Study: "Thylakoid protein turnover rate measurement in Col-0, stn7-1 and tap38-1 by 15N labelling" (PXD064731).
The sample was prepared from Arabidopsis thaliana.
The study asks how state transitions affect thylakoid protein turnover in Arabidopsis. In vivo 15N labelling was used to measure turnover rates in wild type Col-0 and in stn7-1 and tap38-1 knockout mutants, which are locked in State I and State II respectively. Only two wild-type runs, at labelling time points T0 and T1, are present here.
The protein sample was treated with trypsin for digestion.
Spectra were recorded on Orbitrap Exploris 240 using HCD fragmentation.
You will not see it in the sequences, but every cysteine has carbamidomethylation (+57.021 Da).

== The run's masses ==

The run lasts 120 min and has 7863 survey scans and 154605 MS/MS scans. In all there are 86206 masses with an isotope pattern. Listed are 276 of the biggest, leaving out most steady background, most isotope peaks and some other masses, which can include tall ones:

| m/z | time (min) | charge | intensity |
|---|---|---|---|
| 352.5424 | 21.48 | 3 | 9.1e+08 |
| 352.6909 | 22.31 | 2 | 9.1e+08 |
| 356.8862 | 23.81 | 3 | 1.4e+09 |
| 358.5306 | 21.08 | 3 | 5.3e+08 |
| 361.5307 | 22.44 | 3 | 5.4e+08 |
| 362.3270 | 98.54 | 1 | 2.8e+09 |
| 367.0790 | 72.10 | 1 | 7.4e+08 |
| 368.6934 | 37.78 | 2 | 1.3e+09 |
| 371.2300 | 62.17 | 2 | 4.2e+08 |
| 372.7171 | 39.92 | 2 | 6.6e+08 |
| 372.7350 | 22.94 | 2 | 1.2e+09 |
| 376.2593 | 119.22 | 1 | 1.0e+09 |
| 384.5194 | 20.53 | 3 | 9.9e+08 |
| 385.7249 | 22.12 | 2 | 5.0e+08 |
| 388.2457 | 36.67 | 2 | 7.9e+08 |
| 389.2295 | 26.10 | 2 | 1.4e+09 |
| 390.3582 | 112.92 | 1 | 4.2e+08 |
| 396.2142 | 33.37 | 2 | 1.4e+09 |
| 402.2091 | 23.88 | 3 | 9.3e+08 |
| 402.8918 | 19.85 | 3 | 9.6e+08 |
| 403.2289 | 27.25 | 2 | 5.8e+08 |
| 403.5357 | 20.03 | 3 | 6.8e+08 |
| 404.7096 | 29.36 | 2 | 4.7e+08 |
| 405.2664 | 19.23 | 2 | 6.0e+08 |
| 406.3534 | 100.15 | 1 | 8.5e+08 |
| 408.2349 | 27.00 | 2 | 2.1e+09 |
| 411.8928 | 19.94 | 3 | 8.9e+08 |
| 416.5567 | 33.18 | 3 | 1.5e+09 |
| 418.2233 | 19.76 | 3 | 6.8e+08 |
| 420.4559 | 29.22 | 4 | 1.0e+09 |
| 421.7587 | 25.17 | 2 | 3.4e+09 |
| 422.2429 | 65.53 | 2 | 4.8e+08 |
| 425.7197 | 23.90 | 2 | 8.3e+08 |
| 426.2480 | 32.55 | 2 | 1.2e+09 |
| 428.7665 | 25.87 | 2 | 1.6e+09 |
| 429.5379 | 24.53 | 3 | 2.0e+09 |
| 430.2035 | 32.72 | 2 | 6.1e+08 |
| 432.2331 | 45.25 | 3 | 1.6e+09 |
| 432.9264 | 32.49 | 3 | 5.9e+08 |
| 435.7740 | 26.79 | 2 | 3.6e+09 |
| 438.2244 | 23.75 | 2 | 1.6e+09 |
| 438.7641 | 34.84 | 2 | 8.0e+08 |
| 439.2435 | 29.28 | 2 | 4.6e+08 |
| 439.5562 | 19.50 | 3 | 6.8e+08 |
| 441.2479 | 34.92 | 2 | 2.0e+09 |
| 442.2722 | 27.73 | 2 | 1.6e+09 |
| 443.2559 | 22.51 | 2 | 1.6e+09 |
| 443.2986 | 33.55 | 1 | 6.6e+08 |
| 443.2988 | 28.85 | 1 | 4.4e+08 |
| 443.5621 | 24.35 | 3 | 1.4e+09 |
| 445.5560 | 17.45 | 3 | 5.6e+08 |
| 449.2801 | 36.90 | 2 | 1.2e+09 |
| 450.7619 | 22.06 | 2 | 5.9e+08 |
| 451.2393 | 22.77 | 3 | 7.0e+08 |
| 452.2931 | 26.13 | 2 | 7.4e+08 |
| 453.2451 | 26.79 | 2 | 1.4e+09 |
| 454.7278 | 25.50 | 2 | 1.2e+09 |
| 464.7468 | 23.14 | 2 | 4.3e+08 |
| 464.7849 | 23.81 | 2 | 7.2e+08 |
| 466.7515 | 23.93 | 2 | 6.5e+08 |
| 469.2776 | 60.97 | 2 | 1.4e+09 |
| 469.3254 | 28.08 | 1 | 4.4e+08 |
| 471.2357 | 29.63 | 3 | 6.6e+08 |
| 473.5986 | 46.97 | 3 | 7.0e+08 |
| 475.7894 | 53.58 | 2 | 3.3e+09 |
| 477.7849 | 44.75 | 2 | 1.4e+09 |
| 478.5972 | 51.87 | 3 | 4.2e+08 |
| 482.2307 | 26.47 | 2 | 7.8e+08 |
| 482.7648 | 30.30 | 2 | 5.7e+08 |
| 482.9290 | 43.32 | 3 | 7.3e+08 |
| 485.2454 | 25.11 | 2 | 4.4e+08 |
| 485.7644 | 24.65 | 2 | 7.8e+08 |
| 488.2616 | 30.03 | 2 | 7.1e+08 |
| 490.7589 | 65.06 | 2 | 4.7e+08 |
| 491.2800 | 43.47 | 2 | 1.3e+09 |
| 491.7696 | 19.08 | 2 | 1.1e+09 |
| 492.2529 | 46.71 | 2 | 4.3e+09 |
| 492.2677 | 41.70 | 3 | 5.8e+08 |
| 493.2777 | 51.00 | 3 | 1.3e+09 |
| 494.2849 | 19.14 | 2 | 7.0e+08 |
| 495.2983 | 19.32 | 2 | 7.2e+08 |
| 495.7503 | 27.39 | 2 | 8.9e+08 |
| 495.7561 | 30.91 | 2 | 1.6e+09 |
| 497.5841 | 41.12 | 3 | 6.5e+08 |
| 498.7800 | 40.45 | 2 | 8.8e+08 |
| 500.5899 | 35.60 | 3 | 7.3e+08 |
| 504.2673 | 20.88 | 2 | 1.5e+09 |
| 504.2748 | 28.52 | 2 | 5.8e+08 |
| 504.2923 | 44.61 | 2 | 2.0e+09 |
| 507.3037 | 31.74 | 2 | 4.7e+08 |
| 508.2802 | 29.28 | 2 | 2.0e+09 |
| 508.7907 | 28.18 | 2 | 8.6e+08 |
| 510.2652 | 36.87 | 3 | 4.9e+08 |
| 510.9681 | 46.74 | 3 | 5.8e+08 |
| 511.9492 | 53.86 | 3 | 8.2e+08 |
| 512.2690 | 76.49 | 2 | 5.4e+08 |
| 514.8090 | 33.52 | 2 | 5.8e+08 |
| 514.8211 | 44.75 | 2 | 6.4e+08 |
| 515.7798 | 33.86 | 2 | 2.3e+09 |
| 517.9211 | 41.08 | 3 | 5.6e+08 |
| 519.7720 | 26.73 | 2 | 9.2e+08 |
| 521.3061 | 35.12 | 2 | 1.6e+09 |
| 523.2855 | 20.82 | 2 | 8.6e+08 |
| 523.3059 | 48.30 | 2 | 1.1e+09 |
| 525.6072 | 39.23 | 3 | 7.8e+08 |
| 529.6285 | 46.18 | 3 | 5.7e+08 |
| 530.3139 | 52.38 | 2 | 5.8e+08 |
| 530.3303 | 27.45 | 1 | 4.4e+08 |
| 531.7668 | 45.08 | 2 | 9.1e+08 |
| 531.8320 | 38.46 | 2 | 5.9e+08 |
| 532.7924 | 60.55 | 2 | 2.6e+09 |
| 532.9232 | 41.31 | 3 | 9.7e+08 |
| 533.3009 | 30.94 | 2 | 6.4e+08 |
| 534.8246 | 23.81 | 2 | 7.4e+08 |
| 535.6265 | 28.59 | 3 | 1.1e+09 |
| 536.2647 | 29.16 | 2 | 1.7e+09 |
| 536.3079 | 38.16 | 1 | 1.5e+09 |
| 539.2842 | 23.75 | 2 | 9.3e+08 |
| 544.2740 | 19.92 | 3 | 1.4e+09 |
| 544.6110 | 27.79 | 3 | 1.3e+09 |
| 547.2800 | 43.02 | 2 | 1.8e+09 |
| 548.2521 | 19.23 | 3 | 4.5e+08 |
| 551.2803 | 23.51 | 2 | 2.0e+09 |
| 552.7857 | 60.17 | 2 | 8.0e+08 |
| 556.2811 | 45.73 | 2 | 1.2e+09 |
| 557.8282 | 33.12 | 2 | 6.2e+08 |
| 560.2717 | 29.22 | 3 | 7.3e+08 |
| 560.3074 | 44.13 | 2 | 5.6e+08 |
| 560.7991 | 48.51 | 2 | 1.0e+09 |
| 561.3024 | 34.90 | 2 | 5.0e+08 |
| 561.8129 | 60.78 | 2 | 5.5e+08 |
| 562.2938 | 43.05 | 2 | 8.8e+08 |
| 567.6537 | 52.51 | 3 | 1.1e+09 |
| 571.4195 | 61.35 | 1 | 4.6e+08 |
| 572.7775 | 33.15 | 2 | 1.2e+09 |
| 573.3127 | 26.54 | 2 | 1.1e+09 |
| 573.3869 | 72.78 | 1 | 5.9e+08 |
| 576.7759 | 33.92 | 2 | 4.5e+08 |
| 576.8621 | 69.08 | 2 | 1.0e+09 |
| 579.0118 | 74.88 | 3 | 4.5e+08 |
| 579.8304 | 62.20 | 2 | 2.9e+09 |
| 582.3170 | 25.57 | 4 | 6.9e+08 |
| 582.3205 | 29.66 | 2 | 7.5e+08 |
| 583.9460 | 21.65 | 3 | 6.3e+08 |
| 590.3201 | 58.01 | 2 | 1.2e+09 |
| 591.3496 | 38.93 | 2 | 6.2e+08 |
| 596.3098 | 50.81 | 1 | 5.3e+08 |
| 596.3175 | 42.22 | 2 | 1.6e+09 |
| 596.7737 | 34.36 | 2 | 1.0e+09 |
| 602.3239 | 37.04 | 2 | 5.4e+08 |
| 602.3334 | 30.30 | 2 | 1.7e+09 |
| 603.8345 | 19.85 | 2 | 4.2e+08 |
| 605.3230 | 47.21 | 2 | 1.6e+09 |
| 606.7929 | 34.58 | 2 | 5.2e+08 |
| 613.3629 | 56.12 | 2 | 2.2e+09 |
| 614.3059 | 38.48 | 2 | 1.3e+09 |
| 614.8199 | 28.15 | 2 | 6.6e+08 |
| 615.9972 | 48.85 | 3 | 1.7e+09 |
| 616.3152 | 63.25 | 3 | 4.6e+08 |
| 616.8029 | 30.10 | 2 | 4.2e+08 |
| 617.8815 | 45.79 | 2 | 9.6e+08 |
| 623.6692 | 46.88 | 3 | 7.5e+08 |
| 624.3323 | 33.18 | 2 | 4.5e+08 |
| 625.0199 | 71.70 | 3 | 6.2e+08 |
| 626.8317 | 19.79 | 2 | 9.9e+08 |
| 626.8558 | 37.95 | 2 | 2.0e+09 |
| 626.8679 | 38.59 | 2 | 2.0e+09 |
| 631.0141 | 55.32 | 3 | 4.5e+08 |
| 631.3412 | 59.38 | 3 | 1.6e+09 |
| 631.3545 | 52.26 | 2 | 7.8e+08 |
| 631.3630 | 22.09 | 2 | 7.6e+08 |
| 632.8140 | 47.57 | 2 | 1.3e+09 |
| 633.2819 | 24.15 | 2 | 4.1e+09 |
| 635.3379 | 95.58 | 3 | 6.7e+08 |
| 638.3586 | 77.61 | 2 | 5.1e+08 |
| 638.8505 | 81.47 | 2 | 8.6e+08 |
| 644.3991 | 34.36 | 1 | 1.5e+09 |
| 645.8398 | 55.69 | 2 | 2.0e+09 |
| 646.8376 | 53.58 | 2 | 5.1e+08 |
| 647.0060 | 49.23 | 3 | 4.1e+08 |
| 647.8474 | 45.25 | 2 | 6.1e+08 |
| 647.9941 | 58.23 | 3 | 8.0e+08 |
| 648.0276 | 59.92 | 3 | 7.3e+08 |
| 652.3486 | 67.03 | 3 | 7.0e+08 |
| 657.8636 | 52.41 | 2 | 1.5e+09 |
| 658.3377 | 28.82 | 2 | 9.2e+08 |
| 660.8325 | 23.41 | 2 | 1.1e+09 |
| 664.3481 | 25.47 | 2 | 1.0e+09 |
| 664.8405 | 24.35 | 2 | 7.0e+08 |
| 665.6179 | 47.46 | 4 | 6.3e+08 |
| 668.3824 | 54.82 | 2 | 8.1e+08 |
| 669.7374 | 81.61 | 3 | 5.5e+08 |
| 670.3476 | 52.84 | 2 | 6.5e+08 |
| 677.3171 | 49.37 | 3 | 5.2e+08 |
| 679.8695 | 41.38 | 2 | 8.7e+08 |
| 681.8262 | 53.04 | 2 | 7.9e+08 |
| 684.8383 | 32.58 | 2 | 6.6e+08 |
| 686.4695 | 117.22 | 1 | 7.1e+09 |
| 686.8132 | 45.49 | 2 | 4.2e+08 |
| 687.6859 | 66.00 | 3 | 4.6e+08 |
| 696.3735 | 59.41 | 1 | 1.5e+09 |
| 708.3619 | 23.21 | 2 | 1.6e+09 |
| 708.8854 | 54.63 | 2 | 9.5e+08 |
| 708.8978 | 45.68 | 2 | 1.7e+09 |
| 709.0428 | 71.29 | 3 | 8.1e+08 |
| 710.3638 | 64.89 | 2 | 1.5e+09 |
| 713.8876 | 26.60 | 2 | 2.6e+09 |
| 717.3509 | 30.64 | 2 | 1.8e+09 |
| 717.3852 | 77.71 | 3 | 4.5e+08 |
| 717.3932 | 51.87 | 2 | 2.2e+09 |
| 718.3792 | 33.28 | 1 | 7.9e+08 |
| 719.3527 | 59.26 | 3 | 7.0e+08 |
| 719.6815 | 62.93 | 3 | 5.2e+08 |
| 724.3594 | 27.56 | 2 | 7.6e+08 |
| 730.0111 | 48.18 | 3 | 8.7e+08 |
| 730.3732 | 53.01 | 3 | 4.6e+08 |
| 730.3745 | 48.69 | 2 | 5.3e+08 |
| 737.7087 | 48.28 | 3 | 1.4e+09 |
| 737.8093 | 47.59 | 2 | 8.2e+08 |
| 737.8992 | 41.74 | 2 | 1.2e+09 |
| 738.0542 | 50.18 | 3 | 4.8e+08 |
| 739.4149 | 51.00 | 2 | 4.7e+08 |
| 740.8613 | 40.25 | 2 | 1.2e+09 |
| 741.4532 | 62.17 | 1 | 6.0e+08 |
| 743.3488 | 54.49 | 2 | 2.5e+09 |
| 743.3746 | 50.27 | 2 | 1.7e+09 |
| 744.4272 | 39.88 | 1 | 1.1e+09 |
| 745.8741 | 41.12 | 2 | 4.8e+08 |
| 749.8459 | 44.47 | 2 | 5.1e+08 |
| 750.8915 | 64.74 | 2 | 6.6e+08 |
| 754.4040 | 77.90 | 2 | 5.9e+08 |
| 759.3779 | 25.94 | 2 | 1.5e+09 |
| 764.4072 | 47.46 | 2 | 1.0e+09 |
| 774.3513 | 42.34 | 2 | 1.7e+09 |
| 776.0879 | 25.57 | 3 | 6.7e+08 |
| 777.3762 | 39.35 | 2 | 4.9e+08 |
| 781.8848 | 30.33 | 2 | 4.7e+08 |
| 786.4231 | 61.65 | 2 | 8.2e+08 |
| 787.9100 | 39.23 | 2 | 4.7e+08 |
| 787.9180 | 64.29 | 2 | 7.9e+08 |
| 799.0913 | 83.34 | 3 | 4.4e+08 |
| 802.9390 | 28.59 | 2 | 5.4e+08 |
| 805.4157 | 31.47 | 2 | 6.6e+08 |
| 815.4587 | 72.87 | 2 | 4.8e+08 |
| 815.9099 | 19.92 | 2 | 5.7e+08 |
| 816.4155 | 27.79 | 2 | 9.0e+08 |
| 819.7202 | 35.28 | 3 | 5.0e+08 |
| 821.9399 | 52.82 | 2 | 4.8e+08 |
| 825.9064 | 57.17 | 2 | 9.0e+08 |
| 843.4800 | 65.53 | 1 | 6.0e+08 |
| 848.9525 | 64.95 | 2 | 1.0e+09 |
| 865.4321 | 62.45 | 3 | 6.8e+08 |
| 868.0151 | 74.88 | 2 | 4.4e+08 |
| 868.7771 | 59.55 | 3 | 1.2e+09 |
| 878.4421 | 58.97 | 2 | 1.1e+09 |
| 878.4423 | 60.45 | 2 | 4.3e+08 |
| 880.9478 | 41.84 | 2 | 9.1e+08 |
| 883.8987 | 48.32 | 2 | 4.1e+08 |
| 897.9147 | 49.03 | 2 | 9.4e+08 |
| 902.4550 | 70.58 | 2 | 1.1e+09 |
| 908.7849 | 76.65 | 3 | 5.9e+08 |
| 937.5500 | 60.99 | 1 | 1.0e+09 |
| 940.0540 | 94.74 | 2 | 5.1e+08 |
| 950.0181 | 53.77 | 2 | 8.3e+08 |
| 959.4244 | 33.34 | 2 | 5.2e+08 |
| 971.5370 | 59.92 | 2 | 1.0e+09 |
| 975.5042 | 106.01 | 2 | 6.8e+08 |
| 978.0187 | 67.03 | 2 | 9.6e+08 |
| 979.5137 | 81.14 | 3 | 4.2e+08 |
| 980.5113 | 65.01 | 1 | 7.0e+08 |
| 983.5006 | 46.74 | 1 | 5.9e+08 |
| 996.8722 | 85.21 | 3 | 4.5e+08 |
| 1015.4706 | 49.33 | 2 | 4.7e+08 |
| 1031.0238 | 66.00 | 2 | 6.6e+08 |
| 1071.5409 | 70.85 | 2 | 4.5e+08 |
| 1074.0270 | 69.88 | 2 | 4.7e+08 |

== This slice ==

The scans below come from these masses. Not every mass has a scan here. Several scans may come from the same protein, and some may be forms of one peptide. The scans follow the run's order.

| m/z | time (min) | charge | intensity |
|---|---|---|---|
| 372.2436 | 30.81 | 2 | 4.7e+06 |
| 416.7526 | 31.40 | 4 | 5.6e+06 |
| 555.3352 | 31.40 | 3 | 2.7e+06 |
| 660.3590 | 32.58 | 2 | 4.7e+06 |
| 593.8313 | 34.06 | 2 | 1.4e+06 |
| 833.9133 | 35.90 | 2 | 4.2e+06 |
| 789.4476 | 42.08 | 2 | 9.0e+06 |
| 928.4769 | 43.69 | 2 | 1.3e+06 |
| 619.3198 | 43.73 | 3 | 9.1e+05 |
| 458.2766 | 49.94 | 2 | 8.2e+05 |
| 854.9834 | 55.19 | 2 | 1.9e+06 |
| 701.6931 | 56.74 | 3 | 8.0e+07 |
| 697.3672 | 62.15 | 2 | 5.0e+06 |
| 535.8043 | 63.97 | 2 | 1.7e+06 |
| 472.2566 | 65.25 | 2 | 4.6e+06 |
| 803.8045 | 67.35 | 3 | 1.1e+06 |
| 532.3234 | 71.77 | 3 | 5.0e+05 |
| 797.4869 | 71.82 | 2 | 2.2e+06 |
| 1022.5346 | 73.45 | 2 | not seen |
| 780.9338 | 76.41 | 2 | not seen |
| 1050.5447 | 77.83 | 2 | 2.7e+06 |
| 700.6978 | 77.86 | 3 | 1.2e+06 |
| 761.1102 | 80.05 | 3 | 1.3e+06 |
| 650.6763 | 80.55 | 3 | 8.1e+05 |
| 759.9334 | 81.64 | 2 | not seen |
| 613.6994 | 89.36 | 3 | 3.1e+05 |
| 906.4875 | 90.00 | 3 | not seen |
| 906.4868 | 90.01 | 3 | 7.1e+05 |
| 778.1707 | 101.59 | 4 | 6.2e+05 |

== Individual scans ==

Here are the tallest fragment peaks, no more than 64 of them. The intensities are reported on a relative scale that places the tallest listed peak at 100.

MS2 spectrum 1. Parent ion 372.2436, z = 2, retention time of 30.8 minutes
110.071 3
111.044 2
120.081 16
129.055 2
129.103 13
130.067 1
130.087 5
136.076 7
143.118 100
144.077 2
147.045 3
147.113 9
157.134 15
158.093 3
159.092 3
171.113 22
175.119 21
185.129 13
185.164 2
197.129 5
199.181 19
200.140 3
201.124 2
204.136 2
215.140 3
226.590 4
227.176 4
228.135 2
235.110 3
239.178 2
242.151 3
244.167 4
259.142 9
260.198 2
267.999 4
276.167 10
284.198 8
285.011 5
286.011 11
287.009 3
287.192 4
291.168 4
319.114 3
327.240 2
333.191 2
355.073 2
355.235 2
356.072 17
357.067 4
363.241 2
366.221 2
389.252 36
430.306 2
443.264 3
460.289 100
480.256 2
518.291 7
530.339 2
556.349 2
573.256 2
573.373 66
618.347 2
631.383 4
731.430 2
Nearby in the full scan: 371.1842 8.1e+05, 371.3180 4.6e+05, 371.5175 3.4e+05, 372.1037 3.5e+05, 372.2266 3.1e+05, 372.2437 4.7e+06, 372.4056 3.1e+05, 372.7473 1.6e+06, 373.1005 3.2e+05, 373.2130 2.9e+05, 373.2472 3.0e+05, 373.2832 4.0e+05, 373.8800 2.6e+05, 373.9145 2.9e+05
Peptide candidates:
#1 GLIALTR [moderate]
Matched peaks: y4 at 460.29, a2 at 143.12, y5 at 573.37, y3 at 389.25, b2 at 171.11, y1 at 175.12, int(LI-CO) at 199.18, int(IA-CO) at 157.13, int(IA) at 185.13, y2 at 276.17, y2-NH3 at 259.14, b3 at 284.20, int(LT-H2O) at 197.13, y5(2+) at 287.19, int(LI) at 227.18, y1-NH3 at 158.09, int(LT) at 215.14, y4-NH3 at 443.26, y5-NH3 at 556.35, b4 at 355.24, prec-H2O(2+) at 363.24, a4 at 327.24

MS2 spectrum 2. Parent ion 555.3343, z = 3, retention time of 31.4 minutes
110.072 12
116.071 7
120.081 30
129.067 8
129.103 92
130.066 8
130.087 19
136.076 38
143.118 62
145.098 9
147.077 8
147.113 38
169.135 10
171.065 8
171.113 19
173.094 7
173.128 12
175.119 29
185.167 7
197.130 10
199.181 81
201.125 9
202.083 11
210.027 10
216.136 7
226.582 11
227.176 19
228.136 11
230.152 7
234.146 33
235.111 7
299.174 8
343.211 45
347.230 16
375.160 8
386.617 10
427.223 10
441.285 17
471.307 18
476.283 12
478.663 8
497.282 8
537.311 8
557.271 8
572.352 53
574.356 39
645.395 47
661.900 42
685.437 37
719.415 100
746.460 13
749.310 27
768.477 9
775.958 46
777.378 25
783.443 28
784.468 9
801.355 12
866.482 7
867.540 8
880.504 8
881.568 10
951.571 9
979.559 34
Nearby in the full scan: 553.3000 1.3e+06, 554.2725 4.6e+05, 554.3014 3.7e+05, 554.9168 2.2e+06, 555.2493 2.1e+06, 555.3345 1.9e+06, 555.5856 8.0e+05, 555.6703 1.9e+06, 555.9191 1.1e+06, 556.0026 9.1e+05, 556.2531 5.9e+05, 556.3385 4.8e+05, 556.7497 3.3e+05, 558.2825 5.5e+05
Peptide candidates:
#1 LLDGIRDPVITKPAR [very high]
Matched peaks: y13(2+) at 719.42, a2 at 199.18, int(GI-CO) at 143.12, y5 at 572.35, y14(2+) at 775.96, y3 at 343.21, y12(2+) at 661.90, y6 at 685.44, b9 at 979.56, y1 at 175.12, b7 at 783.44, b2 at 227.18, int(GI) at 171.11, y4 at 471.31, y8(2+) at 441.29, y8 at 881.57, int(PV-CO) at 169.14, int(PV) at 197.13, a9 at 951.57, b8 at 880.50, int(TK) at 230.15

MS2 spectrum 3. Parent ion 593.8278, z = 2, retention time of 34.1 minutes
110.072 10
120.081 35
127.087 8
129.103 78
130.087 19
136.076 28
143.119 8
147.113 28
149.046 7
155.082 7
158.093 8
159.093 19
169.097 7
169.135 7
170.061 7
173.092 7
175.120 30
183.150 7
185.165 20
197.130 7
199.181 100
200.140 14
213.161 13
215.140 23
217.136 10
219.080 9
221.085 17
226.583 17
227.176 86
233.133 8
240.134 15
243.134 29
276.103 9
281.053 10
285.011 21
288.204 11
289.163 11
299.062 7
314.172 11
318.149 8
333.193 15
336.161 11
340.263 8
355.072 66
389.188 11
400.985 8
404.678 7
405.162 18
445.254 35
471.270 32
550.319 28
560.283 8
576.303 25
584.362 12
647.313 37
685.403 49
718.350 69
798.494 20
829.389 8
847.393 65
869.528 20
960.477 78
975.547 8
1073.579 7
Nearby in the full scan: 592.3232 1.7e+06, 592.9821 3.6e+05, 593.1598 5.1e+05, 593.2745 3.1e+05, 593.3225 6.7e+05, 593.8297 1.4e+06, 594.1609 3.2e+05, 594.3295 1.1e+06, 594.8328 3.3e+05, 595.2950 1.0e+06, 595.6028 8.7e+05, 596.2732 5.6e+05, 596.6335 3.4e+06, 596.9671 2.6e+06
Peptide candidates:
#1 LLLEASDGVGGR [very high]
Matched peaks: a2 at 199.18, b2 at 227.18, y10 at 960.48, y8 at 718.35, y9 at 847.39, y7 at 647.31, y5 at 445.25, y1 at 175.12, y3 at 289.16, int(LEA) at 314.17, y1-NH3 at 158.09, y9-H2O at 829.39, b3 at 340.26, y6 at 560.28

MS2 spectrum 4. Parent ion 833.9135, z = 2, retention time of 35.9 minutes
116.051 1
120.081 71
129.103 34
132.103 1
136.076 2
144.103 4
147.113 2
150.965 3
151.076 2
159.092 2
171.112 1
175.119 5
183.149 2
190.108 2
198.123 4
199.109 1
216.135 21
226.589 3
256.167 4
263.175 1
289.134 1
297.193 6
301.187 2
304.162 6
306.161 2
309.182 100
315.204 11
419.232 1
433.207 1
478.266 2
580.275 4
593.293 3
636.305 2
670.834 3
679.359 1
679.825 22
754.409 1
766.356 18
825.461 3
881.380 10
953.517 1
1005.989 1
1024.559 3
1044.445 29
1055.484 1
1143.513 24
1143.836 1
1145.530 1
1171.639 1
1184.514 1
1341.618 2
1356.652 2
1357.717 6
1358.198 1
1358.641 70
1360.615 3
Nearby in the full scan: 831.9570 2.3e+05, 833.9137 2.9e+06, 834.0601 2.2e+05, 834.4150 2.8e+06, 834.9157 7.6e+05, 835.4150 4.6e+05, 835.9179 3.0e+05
Peptide candidates: unknown

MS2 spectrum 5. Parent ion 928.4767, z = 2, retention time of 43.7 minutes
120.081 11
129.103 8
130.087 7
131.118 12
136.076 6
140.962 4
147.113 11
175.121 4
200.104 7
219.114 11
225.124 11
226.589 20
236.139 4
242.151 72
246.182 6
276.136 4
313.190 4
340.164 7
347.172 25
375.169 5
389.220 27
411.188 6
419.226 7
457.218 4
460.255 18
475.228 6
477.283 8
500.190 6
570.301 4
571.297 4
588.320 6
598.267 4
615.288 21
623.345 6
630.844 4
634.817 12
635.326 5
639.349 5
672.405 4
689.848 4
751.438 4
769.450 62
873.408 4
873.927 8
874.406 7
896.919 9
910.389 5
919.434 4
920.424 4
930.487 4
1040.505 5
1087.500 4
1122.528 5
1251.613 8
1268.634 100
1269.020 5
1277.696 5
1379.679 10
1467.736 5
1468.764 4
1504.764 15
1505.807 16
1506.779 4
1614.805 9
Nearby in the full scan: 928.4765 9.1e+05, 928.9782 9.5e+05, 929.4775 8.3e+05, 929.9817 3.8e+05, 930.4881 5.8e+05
Peptide candidates:
#1 IQFAQPNQCPPTDLVK [very high]
Matched peaks: y11 at 1268.63, b2 at 242.15, y7 at 769.45, b3 at 389.22, int(QFA) at 347.17, b4 at 460.26, y11(2+) at 634.82, y1 at 147.11, b2-NH3 at 225.12, imm. F at 120.08, int(FA) at 219.11, y12-NH3 at 1379.68, y14 at 1614.81, y1-H2O at 129.10, y11-NH3 at 1251.61, int(AQ) at 200.10, y1-NH3 at 130.09, int(QPN) at 340.16, y2 at 246.18, int(PPTDLV) at 623.35, int(PPTD) at 411.19, b5 at 588.32, y13 at 1467.74, y9-NH3 at 1040.51, y6 at 672.41, b5-H2O at 570.30, y7-H2O at 751.44, int(QF) at 276.14, y12-H2O(2+) at 689.85, b9 at 1087.50, b5-NH3 at 571.30

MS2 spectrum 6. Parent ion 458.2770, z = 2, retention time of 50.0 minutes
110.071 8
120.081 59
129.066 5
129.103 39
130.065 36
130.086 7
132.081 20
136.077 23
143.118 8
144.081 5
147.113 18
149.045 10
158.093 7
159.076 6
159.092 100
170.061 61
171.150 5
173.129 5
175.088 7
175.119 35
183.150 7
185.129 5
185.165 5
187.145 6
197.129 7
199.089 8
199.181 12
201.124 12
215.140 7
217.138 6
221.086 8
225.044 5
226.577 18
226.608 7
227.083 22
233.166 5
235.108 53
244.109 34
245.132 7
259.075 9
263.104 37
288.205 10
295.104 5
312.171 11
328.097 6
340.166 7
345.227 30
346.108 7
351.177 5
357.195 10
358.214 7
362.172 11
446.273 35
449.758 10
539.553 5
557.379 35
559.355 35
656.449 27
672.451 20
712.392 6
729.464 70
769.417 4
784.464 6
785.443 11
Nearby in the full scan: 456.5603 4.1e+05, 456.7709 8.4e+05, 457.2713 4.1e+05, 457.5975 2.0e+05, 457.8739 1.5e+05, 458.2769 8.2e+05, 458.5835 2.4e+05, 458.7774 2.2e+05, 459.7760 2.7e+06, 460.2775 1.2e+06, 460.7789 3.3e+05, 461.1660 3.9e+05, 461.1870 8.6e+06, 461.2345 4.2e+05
Peptide candidates:
#1 WGLITGLR [very high]
Matched peaks: imm. W at 159.09, y7 at 729.46, y4 at 446.27, y5 at 559.36, y1 at 175.12, b2 at 244.11, y3 at 345.23, y6 at 672.45, prec-NH3(2+) at 449.76, b3 at 357.20, y2 at 288.21, y1-NH3 at 158.09

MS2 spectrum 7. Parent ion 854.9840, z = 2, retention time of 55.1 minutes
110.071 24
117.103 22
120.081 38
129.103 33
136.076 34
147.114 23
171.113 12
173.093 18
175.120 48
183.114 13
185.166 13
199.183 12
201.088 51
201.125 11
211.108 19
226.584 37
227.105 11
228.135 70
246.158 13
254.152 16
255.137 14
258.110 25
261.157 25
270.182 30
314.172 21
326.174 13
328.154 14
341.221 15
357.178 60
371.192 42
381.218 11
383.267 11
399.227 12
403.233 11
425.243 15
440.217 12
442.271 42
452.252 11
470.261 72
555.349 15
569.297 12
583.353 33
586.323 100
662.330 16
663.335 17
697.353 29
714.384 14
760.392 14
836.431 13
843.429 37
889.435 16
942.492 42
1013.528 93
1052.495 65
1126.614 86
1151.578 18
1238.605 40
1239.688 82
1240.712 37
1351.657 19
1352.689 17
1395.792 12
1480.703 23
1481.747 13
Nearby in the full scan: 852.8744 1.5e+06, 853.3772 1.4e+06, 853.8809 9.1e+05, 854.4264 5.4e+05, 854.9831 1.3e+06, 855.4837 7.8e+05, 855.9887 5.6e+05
Peptide candidates:
#1 AELGVIIAVEQPEVNK [very high]
Matched peaks: y5 at 586.32, y9 at 1013.53, y10 at 1126.61, y11 at 1239.69, b5 at 470.26, int(VEQ) at 357.18, b2 at 201.09, y8 at 942.49, a5 at 442.27, b4 at 371.19, y7 at 843.43, y1-H2O at 129.10, b6 at 583.35, int(LGV) at 270.18, y6-NH3 at 697.35, y2 at 261.16, int(EQ) at 258.11, y1 at 147.11, b3 at 314.17, a2 at 173.09, a6 at 555.35, y6 at 714.38, int(PEV) at 326.17, int(LG) at 171.11, int(ELGV) at 399.23, y13 at 1395.79, int(PEVN) at 440.22, y5-NH3 at 569.30, int(LGVI) at 383.27, b5-H2O at 452.25, int(PE) at 227.11

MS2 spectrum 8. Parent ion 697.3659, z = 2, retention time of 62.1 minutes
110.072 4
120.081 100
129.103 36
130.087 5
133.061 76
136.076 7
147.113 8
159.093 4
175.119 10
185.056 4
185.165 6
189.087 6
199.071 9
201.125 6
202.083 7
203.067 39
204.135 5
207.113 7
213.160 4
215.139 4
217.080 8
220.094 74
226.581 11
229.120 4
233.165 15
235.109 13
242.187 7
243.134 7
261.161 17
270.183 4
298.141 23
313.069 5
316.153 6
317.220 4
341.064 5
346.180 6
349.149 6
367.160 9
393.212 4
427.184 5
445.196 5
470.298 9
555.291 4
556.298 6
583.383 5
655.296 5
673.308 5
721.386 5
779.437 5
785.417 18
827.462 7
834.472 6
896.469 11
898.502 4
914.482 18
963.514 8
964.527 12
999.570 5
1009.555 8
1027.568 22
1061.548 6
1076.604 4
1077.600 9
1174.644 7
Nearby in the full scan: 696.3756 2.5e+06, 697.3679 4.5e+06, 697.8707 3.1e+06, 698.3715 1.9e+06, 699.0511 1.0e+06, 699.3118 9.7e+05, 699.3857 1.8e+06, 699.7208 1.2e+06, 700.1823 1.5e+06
Peptide candidates:
#1 IKIDIDESLFSN [very high]
Matched peaks: imm. F at 120.08, y1 at 133.06, y2 at 220.09, y2-NH3 at 203.07, b9 at 1027.57, b8 at 914.48, int(LF) at 261.16, int(LF-CO) at 233.17, int(FS) at 235.11, b8-H2O at 896.47, int(ES-H2O) at 199.07, b4 at 470.30, y3 at 367.16, b9-H2O at 1009.56, int(ES) at 217.08, y2-H2O at 202.08, b2 at 242.19, b10 at 1174.64, int(FS-CO) at 207.11, int(ES-CO) at 189.09, int(SL) at 201.13, y3-H2O at 349.15, a9 at 999.57, int(IDES) at 445.20, b5 at 583.38, int(ID) at 229.12

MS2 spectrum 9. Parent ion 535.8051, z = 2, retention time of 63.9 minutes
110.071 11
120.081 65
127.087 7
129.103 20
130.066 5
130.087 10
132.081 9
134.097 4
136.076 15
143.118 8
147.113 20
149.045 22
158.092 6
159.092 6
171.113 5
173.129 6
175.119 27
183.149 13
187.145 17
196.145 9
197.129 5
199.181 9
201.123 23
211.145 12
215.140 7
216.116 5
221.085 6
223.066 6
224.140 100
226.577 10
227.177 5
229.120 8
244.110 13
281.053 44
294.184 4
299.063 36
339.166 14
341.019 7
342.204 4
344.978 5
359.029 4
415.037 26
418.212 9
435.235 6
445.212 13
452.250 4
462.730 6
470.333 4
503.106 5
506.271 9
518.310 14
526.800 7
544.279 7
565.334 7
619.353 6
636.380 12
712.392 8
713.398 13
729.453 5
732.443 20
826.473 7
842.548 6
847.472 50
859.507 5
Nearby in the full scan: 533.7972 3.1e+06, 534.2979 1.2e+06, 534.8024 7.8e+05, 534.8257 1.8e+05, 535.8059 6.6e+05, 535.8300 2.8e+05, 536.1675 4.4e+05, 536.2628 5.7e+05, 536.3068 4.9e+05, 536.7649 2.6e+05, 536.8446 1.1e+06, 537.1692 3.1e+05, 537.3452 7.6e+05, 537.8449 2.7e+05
Peptide candidates:
#1 LHPSALSAFK [moderate]
Matched peaks: imm. F at 120.08, y1 at 147.11, y1-H2O at 129.10, y6 at 636.38, imm. H at 110.07, y1-NH3 at 130.09, b5 at 506.27, y5 at 565.33, prec-H2O(2+) at 526.80, b6 at 619.35, b4 at 435.24, y4 at 452.25, y2 at 294.18

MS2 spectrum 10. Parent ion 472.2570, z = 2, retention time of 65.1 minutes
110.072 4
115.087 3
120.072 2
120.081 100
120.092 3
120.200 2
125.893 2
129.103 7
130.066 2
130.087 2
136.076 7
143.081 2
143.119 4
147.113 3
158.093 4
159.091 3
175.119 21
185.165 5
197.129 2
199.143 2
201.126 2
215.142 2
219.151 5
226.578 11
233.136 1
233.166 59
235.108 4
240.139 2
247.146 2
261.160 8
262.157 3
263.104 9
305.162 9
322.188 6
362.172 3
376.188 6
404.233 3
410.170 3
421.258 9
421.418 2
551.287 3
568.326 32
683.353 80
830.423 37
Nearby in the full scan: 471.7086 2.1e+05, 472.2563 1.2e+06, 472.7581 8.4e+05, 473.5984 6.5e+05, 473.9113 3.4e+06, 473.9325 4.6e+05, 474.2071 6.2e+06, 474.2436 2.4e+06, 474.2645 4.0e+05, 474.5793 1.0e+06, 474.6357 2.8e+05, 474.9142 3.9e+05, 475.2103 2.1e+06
Peptide candidates:
#1 LFDFVFR [very high]
Matched peaks: imm. F at 120.08, y5 at 683.35, a2 at 233.17, y6 at 830.42, y4 at 568.33, y1 at 175.12, y3 at 421.26, y2-NH3 at 305.16, int(FD) at 263.10, b2 at 261.16, y2 at 322.19, b3 at 376.19, int(FV-CO) at 219.15, int(FD-CO) at 235.11, y1-NH3 at 158.09, y3-NH3 at 404.23, int(DFV) at 362.17, int(FDF) at 410.17, int(FV) at 247.15

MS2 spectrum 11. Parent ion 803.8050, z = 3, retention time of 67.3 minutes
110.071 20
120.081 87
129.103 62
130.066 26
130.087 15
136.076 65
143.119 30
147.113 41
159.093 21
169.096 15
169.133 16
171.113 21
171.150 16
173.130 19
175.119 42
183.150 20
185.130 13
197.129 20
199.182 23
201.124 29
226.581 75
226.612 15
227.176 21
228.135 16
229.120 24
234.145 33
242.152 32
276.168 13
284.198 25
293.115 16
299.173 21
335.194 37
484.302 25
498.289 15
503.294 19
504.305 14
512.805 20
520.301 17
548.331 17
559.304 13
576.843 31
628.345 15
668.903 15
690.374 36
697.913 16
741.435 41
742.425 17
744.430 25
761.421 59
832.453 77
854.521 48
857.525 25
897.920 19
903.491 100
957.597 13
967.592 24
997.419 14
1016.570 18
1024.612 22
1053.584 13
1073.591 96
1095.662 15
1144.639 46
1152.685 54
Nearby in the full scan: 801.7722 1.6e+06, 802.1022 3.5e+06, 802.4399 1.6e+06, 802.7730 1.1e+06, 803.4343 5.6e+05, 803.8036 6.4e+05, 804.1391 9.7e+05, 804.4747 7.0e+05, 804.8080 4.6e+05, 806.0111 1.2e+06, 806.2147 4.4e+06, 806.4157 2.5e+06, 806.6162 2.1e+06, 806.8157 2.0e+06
Peptide candidates:
#1 KNQTGVIIIGAGLAGLAAANQLTSK [very high]
Matched peaks: y9 at 903.49, y11 at 1073.59, y8 at 832.45, y1-H2O at 129.10, y7 at 761.42, b12 at 1152.69, b8 at 854.52, y12 at 1144.64, y1 at 147.11, b7 at 741.44, y3 at 335.19, y6 at 690.37, y2 at 234.15, int(QL) at 242.15, b12(2+) at 576.84, int(IG-CO) at 143.12, int(IIG) at 284.20, b9(2+) at 484.30, b9 at 967.59, int(II-CO) at 199.18, b10 at 1024.61, int(IGAG) at 299.17, int(IG) at 171.11, y3-H2O(2+) at 159.09, int(II) at 227.18, b10(2+) at 512.81, y10 at 1016.57, b11(2+) at 548.33, b14(2+) at 668.90, b11 at 1095.66, b6 at 628.35, y1-NH3 at 130.09, b10-NH3(2+) at 504.31, y5-NH3 at 559.30, int(LA) at 185.13

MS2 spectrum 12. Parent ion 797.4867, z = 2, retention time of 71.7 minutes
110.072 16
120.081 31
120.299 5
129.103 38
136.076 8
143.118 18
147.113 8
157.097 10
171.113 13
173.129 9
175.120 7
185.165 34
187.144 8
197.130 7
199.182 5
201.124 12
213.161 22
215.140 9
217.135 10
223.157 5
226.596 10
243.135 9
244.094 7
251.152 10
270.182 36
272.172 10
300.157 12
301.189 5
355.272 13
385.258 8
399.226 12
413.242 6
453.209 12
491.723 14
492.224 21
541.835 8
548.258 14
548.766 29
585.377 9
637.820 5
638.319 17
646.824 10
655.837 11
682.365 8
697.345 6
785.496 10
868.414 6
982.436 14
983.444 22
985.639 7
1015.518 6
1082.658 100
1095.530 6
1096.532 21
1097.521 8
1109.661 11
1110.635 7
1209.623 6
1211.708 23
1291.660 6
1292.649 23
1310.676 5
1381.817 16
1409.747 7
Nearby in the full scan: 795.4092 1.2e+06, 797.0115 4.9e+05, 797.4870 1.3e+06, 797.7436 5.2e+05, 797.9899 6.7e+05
Peptide candidates:
#1 LVGLEPSLTVSILPR [very high]
Matched peaks: y10 at 1082.66, b3 at 270.18, a2 at 185.17, y11 at 1211.71, b2 at 213.16, y13 at 1381.82, int(VGLE) at 399.23, int(GLE) at 300.16, y7 at 785.50, y2 at 272.17, y5 at 585.38, y10(2+) at 541.84, y3 at 385.26, y1 at 175.12

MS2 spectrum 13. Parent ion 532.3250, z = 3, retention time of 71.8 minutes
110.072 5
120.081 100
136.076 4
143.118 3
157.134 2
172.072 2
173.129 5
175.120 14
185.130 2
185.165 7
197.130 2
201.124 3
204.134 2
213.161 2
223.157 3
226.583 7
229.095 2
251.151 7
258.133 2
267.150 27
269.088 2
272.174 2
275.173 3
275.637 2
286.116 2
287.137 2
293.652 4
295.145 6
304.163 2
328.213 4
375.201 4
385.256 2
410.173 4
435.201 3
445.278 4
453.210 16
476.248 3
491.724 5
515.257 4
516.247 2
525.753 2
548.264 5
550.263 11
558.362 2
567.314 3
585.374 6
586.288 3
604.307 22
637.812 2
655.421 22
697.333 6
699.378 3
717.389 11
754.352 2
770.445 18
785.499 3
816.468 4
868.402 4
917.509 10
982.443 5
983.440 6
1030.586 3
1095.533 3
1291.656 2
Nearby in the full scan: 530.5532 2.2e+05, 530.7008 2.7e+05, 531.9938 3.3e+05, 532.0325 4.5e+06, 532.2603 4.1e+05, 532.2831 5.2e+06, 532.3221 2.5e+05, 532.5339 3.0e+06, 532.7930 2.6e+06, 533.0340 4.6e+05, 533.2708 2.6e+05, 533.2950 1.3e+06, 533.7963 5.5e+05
Peptide candidates:
#1 LVGLEPSLTVSILPR isolated at M+1 [low]
Matched peaks: y1 at 175.12, a2 at 185.17, y5 at 585.37, y7 at 785.50, b2 at 213.16, y3 at 385.26, y2 at 272.17

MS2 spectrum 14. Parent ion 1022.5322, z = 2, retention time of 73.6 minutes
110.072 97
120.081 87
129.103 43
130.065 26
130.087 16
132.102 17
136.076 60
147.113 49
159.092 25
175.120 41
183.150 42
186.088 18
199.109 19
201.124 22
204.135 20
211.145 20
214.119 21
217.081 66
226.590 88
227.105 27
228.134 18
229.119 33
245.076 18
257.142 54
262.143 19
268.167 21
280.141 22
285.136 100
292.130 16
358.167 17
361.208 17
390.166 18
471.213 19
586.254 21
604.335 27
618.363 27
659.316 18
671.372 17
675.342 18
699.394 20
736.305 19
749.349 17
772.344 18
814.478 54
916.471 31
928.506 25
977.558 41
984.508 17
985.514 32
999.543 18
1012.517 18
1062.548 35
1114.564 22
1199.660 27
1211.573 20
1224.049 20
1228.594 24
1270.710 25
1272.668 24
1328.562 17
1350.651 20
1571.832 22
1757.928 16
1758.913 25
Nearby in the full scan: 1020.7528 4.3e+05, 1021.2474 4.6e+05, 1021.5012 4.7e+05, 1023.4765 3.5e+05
Peptide candidates:
#1 HFWDSVASLANPIGSVVDK isolated at M+2 [very high]
Matched peaks: b2 at 285.14, imm. H at 110.07, imm. F at 120.08, y8 at 814.48, a2 at 257.14, y1 at 147.11, y1-H2O at 129.10, int(PI-CO) at 183.15, y6 at 604.34, y12 at 1199.66, y9 at 928.51, y13 at 1270.71, imm. W at 159.09, b11 at 1228.59, int(SL) at 201.12, y16 at 1571.83, int(PIG) at 268.17, y7-H2O at 699.39, int(PI) at 211.15, b3 at 471.21, y2 at 262.14, prec-H2O(2+) at 1012.52, y10 at 999.54, b6 at 772.34, int(AN) at 186.09, y3 at 361.21, y1-NH3 at 130.09, y17 at 1757.93

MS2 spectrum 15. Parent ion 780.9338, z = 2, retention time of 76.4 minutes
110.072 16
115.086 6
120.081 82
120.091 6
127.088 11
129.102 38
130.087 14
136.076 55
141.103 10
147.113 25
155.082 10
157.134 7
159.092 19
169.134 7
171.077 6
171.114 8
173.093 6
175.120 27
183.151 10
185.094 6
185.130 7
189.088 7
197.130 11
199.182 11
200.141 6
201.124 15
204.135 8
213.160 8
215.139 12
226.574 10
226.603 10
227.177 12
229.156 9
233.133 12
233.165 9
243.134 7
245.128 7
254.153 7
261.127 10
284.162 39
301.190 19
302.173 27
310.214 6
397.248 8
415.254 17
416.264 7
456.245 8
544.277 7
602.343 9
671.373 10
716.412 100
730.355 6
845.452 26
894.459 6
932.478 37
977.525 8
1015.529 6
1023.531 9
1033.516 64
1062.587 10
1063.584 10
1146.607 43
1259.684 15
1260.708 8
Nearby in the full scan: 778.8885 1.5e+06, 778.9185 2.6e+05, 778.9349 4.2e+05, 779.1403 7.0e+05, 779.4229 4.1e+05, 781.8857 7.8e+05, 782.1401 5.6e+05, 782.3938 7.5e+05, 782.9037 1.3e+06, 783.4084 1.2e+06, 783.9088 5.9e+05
Peptide candidates:
#1 TSLLLTSGWWGLAR [very high]
Matched peaks: b7 at 716.41, y9 at 1033.52, y10 at 1146.61, b3-H2O at 284.16, y8 at 932.48, b3 at 302.17, y1 at 175.12, y7 at 845.45, imm. W at 159.09, b4 at 415.25, y11 at 1259.68, int(SL) at 201.12, int(LT) at 215.14, int(LL) at 227.18, int(LT-H2O) at 197.13, int(LL-CO) at 199.18, y5 at 602.34, b4-H2O at 397.25, int(GL) at 171.11, y4 at 416.26, b2 at 189.09, int(LA) at 185.13, int(LA-CO) at 157.13, b2-H2O at 171.08, y9-H2O at 1015.53

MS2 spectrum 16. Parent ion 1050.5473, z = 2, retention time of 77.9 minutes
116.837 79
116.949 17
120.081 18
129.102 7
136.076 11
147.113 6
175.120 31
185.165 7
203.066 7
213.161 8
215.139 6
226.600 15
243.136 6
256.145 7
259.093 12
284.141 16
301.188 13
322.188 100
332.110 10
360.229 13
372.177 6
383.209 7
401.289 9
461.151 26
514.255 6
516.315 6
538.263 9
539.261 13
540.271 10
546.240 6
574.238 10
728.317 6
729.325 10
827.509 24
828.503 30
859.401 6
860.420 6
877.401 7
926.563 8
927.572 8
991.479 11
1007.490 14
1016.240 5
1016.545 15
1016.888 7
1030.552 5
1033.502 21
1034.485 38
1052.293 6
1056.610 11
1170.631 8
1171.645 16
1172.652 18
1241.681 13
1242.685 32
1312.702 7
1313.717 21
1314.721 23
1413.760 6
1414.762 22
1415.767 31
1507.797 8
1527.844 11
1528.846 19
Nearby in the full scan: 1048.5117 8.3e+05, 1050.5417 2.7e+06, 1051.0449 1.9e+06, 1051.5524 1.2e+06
Peptide candidates:
#1 SDEEILTAADEVPTIDLLR [very high]
Matched peaks: y1 at 175.12, b4 at 461.15, y7 at 827.51, y11 at 1241.68, b5 at 574.24, b3 at 332.11, y3 at 401.29, y8 M+1 at 927.57, y8 at 926.56, y10 at 1170.63, b2 at 203.07, y12 at 1312.70, y13 at 1413.76, a5 at 546.24, y4 at 516.32, b8 at 859.40

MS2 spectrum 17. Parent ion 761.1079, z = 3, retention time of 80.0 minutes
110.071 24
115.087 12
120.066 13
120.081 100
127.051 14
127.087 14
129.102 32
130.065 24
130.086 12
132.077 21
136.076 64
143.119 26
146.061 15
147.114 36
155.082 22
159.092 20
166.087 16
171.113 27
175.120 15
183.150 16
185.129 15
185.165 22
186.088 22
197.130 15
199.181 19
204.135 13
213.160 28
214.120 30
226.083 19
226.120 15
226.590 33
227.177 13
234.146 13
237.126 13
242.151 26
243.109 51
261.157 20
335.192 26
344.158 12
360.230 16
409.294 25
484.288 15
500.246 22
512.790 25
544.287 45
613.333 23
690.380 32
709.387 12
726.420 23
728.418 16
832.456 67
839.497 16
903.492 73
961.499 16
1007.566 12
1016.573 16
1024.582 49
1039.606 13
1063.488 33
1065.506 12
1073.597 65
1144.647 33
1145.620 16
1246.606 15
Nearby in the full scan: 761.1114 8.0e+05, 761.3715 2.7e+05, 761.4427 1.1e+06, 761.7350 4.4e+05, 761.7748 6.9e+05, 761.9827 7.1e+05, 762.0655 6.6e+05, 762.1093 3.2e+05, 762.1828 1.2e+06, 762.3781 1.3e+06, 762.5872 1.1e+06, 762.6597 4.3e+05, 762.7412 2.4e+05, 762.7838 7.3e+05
Against scan 11, the neutral mass is about 128.09 Da lighter. Recurring here: that scan's y2, y3, y6, y8, y9, y10, y11 and y12. Moved by the same mass: that scan's b6 to 500.25 (b5 here), b7 to 613.33 (b6 here), b8 to 726.42 (b7 here), b9 to 839.50 (b8 here), b12 to 1024.58 (b11 here).
Peptide candidates:
#1 NQTGVIIIGAGLAGLAAANQLTSK [very high]
Matched peaks: y9 at 903.49, y8 at 832.46, y11 at 1073.60, b2 at 243.11, b11 at 1024.58, y1 at 147.11, y12 at 1144.65, y1-H2O at 129.10, y6 at 690.38, int(AAA) at 214.12, int(IGA) at 242.15, y3 at 335.19, b7 at 726.42, b6 at 613.33, int(GAG) at 186.09, b5 at 500.25, y3-H2O(2+) at 159.09, b2-NH3 at 226.08, b8 at 839.50, y10 at 1016.57, y2 at 234.15, b7-NH3 at 709.39, b3 at 344.16, b11-NH3 at 1007.57, y1-NH3 at 130.09

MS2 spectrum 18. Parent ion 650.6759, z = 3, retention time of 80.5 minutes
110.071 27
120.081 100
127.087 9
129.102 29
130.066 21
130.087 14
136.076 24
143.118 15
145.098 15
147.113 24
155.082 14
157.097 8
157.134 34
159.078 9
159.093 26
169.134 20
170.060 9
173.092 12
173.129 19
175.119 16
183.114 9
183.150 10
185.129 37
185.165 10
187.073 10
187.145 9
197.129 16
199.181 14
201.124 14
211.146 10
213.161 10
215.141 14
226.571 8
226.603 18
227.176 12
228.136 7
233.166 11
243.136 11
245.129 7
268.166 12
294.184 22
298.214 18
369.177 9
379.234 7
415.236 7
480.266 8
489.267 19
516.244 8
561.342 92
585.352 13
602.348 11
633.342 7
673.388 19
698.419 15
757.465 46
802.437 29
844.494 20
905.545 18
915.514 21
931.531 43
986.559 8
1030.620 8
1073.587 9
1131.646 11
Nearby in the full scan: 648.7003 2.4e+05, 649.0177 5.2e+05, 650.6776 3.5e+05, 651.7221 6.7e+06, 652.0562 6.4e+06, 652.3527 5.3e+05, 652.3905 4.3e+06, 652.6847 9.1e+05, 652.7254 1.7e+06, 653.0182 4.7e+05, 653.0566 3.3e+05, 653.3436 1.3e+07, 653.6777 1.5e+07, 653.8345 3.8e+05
Peptide candidates:
#1 EGLSFIETSALEALNVEK [very high]
Matched peaks: imm. F at 120.08, y7 at 802.44, y1-H2O at 129.10, y1 at 147.11, y8 at 915.51, y2-NH3(2+) at 130.07, y6 at 673.39, y4 at 489.27, y1-NH3 at 130.09, y5 at 602.35, b2 at 187.07, b4-H2O at 369.18, a2 at 159.08, y10 at 1073.59, b5-H2O at 516.24, y9 at 986.56

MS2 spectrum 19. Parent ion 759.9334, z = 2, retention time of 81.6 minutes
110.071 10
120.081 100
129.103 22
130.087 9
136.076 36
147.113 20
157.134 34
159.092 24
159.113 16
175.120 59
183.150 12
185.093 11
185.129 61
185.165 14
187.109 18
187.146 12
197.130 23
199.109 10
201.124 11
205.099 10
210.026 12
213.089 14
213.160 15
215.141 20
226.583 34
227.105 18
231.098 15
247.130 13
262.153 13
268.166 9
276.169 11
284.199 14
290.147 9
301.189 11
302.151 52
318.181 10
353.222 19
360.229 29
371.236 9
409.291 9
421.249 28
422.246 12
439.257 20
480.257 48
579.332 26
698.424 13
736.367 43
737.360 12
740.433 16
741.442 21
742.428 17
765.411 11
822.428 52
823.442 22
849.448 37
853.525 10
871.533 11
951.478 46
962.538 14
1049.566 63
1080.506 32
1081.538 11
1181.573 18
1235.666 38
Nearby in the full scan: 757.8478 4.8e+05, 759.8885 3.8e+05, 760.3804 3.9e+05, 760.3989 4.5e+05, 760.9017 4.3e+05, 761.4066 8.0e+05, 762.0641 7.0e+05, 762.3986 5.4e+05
Peptide candidates:
#1 ALVSVSLIGLFEDR [very high]
Matched peaks: imm. F at 120.08, y9 at 1049.57, b2 at 185.13, y1 at 175.12, y6 at 736.37, y11 at 1235.67, y7 at 849.45, a2 at 157.13, b4-H2O at 353.22, y8 at 962.54, b3 at 284.20, int(GLF) at 318.18, y2 at 290.15, b4 at 371.24

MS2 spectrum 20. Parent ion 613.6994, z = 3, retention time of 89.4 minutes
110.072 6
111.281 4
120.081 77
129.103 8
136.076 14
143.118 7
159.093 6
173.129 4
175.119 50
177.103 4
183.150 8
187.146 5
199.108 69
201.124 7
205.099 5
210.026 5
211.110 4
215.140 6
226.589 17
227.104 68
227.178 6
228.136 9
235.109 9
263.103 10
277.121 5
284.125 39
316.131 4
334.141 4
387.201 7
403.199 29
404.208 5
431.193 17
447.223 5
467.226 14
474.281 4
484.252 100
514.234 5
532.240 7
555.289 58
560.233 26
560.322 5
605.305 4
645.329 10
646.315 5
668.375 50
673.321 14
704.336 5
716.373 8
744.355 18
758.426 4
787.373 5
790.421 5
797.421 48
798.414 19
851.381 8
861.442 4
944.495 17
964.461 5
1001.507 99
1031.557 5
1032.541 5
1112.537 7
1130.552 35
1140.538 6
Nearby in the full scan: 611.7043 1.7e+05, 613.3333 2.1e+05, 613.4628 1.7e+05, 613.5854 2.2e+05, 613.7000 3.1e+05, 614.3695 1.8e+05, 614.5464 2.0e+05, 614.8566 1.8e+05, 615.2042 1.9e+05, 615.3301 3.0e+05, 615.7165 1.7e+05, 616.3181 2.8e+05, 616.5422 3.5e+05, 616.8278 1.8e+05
Peptide candidates:
#1 LNALVALIGIATEGNTIR [low]
Matched peaks: y1 at 175.12, b2 at 228.14, y7-NH3(2+) at 387.20, y5 at 560.32, y7 at 790.42, y10 at 1031.56, b2-NH3 at 211.11, y8 at 861.44

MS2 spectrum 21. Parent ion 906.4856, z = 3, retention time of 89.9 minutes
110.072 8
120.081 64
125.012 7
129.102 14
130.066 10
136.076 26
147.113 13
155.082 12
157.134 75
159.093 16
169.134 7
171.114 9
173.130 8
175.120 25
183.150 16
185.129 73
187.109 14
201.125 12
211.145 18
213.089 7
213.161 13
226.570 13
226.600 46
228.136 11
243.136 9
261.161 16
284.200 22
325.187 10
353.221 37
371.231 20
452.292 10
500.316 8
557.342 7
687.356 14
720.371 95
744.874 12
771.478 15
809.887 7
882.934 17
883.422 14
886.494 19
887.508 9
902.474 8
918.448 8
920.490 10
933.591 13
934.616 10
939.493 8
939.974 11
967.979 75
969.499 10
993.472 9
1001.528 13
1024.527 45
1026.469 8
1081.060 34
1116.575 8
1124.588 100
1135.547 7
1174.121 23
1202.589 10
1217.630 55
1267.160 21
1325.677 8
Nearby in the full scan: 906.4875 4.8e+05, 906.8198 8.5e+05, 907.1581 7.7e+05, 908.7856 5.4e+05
Relative to scan 19, the neutral mass is about 1198.58 Da heavier. The peaks in common include scan 19's b2, b3, b4 and y1.
Peptide candidates:
#1 ALVSVSLIGLFEDRTDDDLAAEVLR [very high]
Matched peaks: y20(2+) at 1124.59, y17(2+) at 967.98, a2 at 157.13, b2 at 185.13, imm. F at 120.08, y22(2+) at 1217.63, y18(2+) at 1024.53, b4-H2O at 353.22, y19(2+) at 1081.06, y1 at 175.12, y21(2+) at 1174.12, b3 at 284.20, y23(2+) at 1267.16, b4 at 371.23, y8 at 886.49, y15(2+) at 882.93, int(LF) at 261.16, y7 at 771.48, int(VS) at 187.11, y12(2+) at 687.36, int(LV) at 213.16, y9 at 1001.53, int(SL) at 201.13, y13(2+) at 744.87, b5-H2O at 452.29, int(IG) at 171.11, int(SL-CO) at 173.13, y10 at 1116.58, b6 at 557.34

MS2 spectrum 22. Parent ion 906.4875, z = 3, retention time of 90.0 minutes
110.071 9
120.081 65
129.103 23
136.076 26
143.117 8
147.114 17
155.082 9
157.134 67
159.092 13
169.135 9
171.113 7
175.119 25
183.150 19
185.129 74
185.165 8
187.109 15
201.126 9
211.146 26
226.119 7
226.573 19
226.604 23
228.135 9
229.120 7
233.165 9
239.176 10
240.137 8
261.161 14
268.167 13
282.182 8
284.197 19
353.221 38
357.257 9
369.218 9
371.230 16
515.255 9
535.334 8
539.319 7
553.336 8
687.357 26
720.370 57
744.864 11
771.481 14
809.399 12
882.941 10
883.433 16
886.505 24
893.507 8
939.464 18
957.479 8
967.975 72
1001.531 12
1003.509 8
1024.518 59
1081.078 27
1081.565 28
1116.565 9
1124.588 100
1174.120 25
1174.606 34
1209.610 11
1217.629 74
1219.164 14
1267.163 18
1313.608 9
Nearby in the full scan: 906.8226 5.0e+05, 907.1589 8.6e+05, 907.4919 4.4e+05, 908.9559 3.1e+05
Same precursor as scan 21 and at about the same time. The peaks in common include that scan's y15(2+), y17(2+), y18(2+), y19(2+), y20(2+), y21(2+), y22(2+) and y23(2+).
Peptide candidates:
#1 ALVSVSLIGLFEDRTDDDLAAEVLR [very high]
Matched peaks: y20(2+) at 1124.59, b2 at 185.13, y22(2+) at 1217.63, y17(2+) at 967.98, a2 at 157.13, imm. F at 120.08, y18(2+) at 1024.52, b4-H2O at 353.22, y19(2+) at 1081.08, y12(2+) at 687.36, y1 at 175.12, y21(2+) at 1174.12, y8 at 886.51, b3 at 284.20, y23(2+) at 1267.16, y16(2+) at 939.46, b4 at 371.23, int(VS) at 187.11, int(LF) at 261.16, y7 at 771.48, y9 at 1001.53, y14(2+) at 809.40, y13(2+) at 744.86, y15(2+) at 882.94, int(LF-CO) at 233.17, y10 at 1116.57, int(SL) at 201.13, int(IG-CO) at 143.12, b6-H2O at 539.32, int(IG) at 171.11, int(DL) at 229.12

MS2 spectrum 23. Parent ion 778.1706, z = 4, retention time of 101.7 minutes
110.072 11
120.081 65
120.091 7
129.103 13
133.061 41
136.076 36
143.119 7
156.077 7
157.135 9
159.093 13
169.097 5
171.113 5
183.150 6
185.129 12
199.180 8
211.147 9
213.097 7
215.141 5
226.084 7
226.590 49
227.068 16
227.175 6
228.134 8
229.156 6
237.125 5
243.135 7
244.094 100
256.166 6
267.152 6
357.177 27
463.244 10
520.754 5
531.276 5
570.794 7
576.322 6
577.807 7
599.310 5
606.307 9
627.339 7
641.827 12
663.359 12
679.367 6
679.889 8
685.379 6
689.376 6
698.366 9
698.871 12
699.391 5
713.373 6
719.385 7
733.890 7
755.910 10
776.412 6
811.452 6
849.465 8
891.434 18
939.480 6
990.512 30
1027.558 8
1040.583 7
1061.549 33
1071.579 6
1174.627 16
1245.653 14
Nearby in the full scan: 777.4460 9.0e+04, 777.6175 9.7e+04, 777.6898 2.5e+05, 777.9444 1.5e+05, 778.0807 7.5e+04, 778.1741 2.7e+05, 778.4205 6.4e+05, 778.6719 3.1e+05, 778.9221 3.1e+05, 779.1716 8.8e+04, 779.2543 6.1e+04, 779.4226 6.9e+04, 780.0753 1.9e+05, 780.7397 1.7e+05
Peptide candidates:
#1 DQLLELTPHTYVGAAAALALAVDEALHLGH [high]
Matched peaks: b2 at 244.09, imm. Y at 136.08, y10 at 1061.55, y9 at 990.51, b3 at 357.18, y8 at 891.43, y11 at 1174.63, b2-NH3 at 227.07, y12 at 1245.65, int(AL) at 185.13, imm. H at 110.07, y4 at 463.24, int(AL-CO) at 157.14, int(LL-CO) at 199.18, int(VGA) at 228.13, int(LE) at 243.14, b2-H2O at 226.08, y1 at 156.08, int(AV-CO) at 143.12, y2 at 213.10, y5 at 576.32, int(LL) at 227.18, y7 at 776.41, int(AAL) at 256.17, y10(2+) at 531.28, int(AV) at 171.11, b5 at 599.31, int(LT) at 215.14

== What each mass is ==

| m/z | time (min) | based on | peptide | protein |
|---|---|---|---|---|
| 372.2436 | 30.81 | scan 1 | GLIALTR (uncertain) | FAD/NAD(P)-binding oxidoreductase family protein (Q9SF45) (or a close relative), if the peptide is right |
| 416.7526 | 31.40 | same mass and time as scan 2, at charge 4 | LLDGIRDPVITKPAR | FAD/NAD(P)-binding oxidoreductase family protein (Q9SF45) |
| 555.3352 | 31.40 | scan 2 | LLDGIRDPVITKPAR | FAD/NAD(P)-binding oxidoreductase family protein (Q9SF45) |
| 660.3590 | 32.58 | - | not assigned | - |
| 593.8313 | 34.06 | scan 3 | LLLEASDGVGGR | FAD/NAD(P)-binding oxidoreductase family protein (Q9SF45) |
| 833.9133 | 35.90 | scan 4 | not assigned | - |
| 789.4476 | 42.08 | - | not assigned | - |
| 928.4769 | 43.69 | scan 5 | IQFAQPNQCPPTDLVK | FAD/NAD(P)-binding oxidoreductase family protein (Q9SF45) |
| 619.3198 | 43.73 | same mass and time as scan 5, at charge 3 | IQFAQPNQCPPTDLVK | FAD/NAD(P)-binding oxidoreductase family protein (Q9SF45) |
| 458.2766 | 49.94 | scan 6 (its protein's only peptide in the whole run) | WGLITGLR | T1N15.7 (Q9LP79) (rests on one peptide) |
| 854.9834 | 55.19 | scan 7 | AELGVIIAVEQPEVNK | FAD/NAD(P)-binding oxidoreductase family protein (Q9SF45) |
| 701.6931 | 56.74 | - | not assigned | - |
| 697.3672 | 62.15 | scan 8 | IKIDIDESLFSN | RPS31 |
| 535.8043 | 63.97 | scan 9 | LHPSALSAFK (uncertain) | RLT2, if the peptide is right |
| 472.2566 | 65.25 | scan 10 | LFDFVFR | FAD/NAD(P)-binding oxidoreductase family protein (Q9SF45) |
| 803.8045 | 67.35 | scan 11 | KNQTGVIIIGAGLAGLAAANQLTSK | FAD/NAD(P)-binding oxidoreductase family protein (Q9SF45) |
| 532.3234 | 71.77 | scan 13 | LVGLEPSLTVSILPR isolated at M+1 (uncertain) | PLGG1, if the peptide is right |
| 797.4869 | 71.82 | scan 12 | LVGLEPSLTVSILPR | PLGG1 |
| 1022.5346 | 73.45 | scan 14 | HFWDSVASLANPIGSVVDK isolated at M+2 | FAD/NAD(P)-binding oxidoreductase family protein (Q9SF45) |
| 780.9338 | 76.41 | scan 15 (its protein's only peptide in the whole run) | TSLLLTSGWWGLAR | DWF5 (rests on one peptide) |
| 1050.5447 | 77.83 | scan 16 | SDEEILTAADEVPTIDLLR | FAD/NAD(P)-binding oxidoreductase family protein (Q9SF45) |
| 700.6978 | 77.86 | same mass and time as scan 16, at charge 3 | SDEEILTAADEVPTIDLLR | FAD/NAD(P)-binding oxidoreductase family protein (Q9SF45) |
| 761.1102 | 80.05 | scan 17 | NQTGVIIIGAGLAGLAAANQLTSK | FAD/NAD(P)-binding oxidoreductase family protein (Q9SF45) |
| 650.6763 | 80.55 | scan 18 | EGLSFIETSALEALNVEK | RABA2A |
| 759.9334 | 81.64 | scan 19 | ALVSVSLIGLFEDR | FAD/NAD(P)-binding oxidoreductase family protein (Q9SF45) |
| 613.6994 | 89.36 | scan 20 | LNALVALIGIATEGNTIR (uncertain) | RLT2, if the peptide is right |
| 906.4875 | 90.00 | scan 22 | ALVSVSLIGLFEDRTDDDLAAEVLR | FAD/NAD(P)-binding oxidoreductase family protein (Q9SF45) |
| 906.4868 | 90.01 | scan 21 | ALVSVSLIGLFEDRTDDDLAAEVLR | FAD/NAD(P)-binding oxidoreductase family protein (Q9SF45) |
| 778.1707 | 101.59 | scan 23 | DQLLELTPHTYVGAAAALALAVDEALHLGH | Adenylosuccinate lyase (Q8RY94) |

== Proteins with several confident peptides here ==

- Scans 2, 3, 5, 7, 10, 11, 14, 16, 17, 19, 21 and 22: 11 peptides of FAD/NAD(P)-binding oxidoreductase family protein (F11F8_15, Q9SF45). These scans cover residues 44-68, 73-84, 144-162, 176-194, 226-232, 294-324, 374-398 and 420-435 of its 477 residues. Scan 1 may belong here too.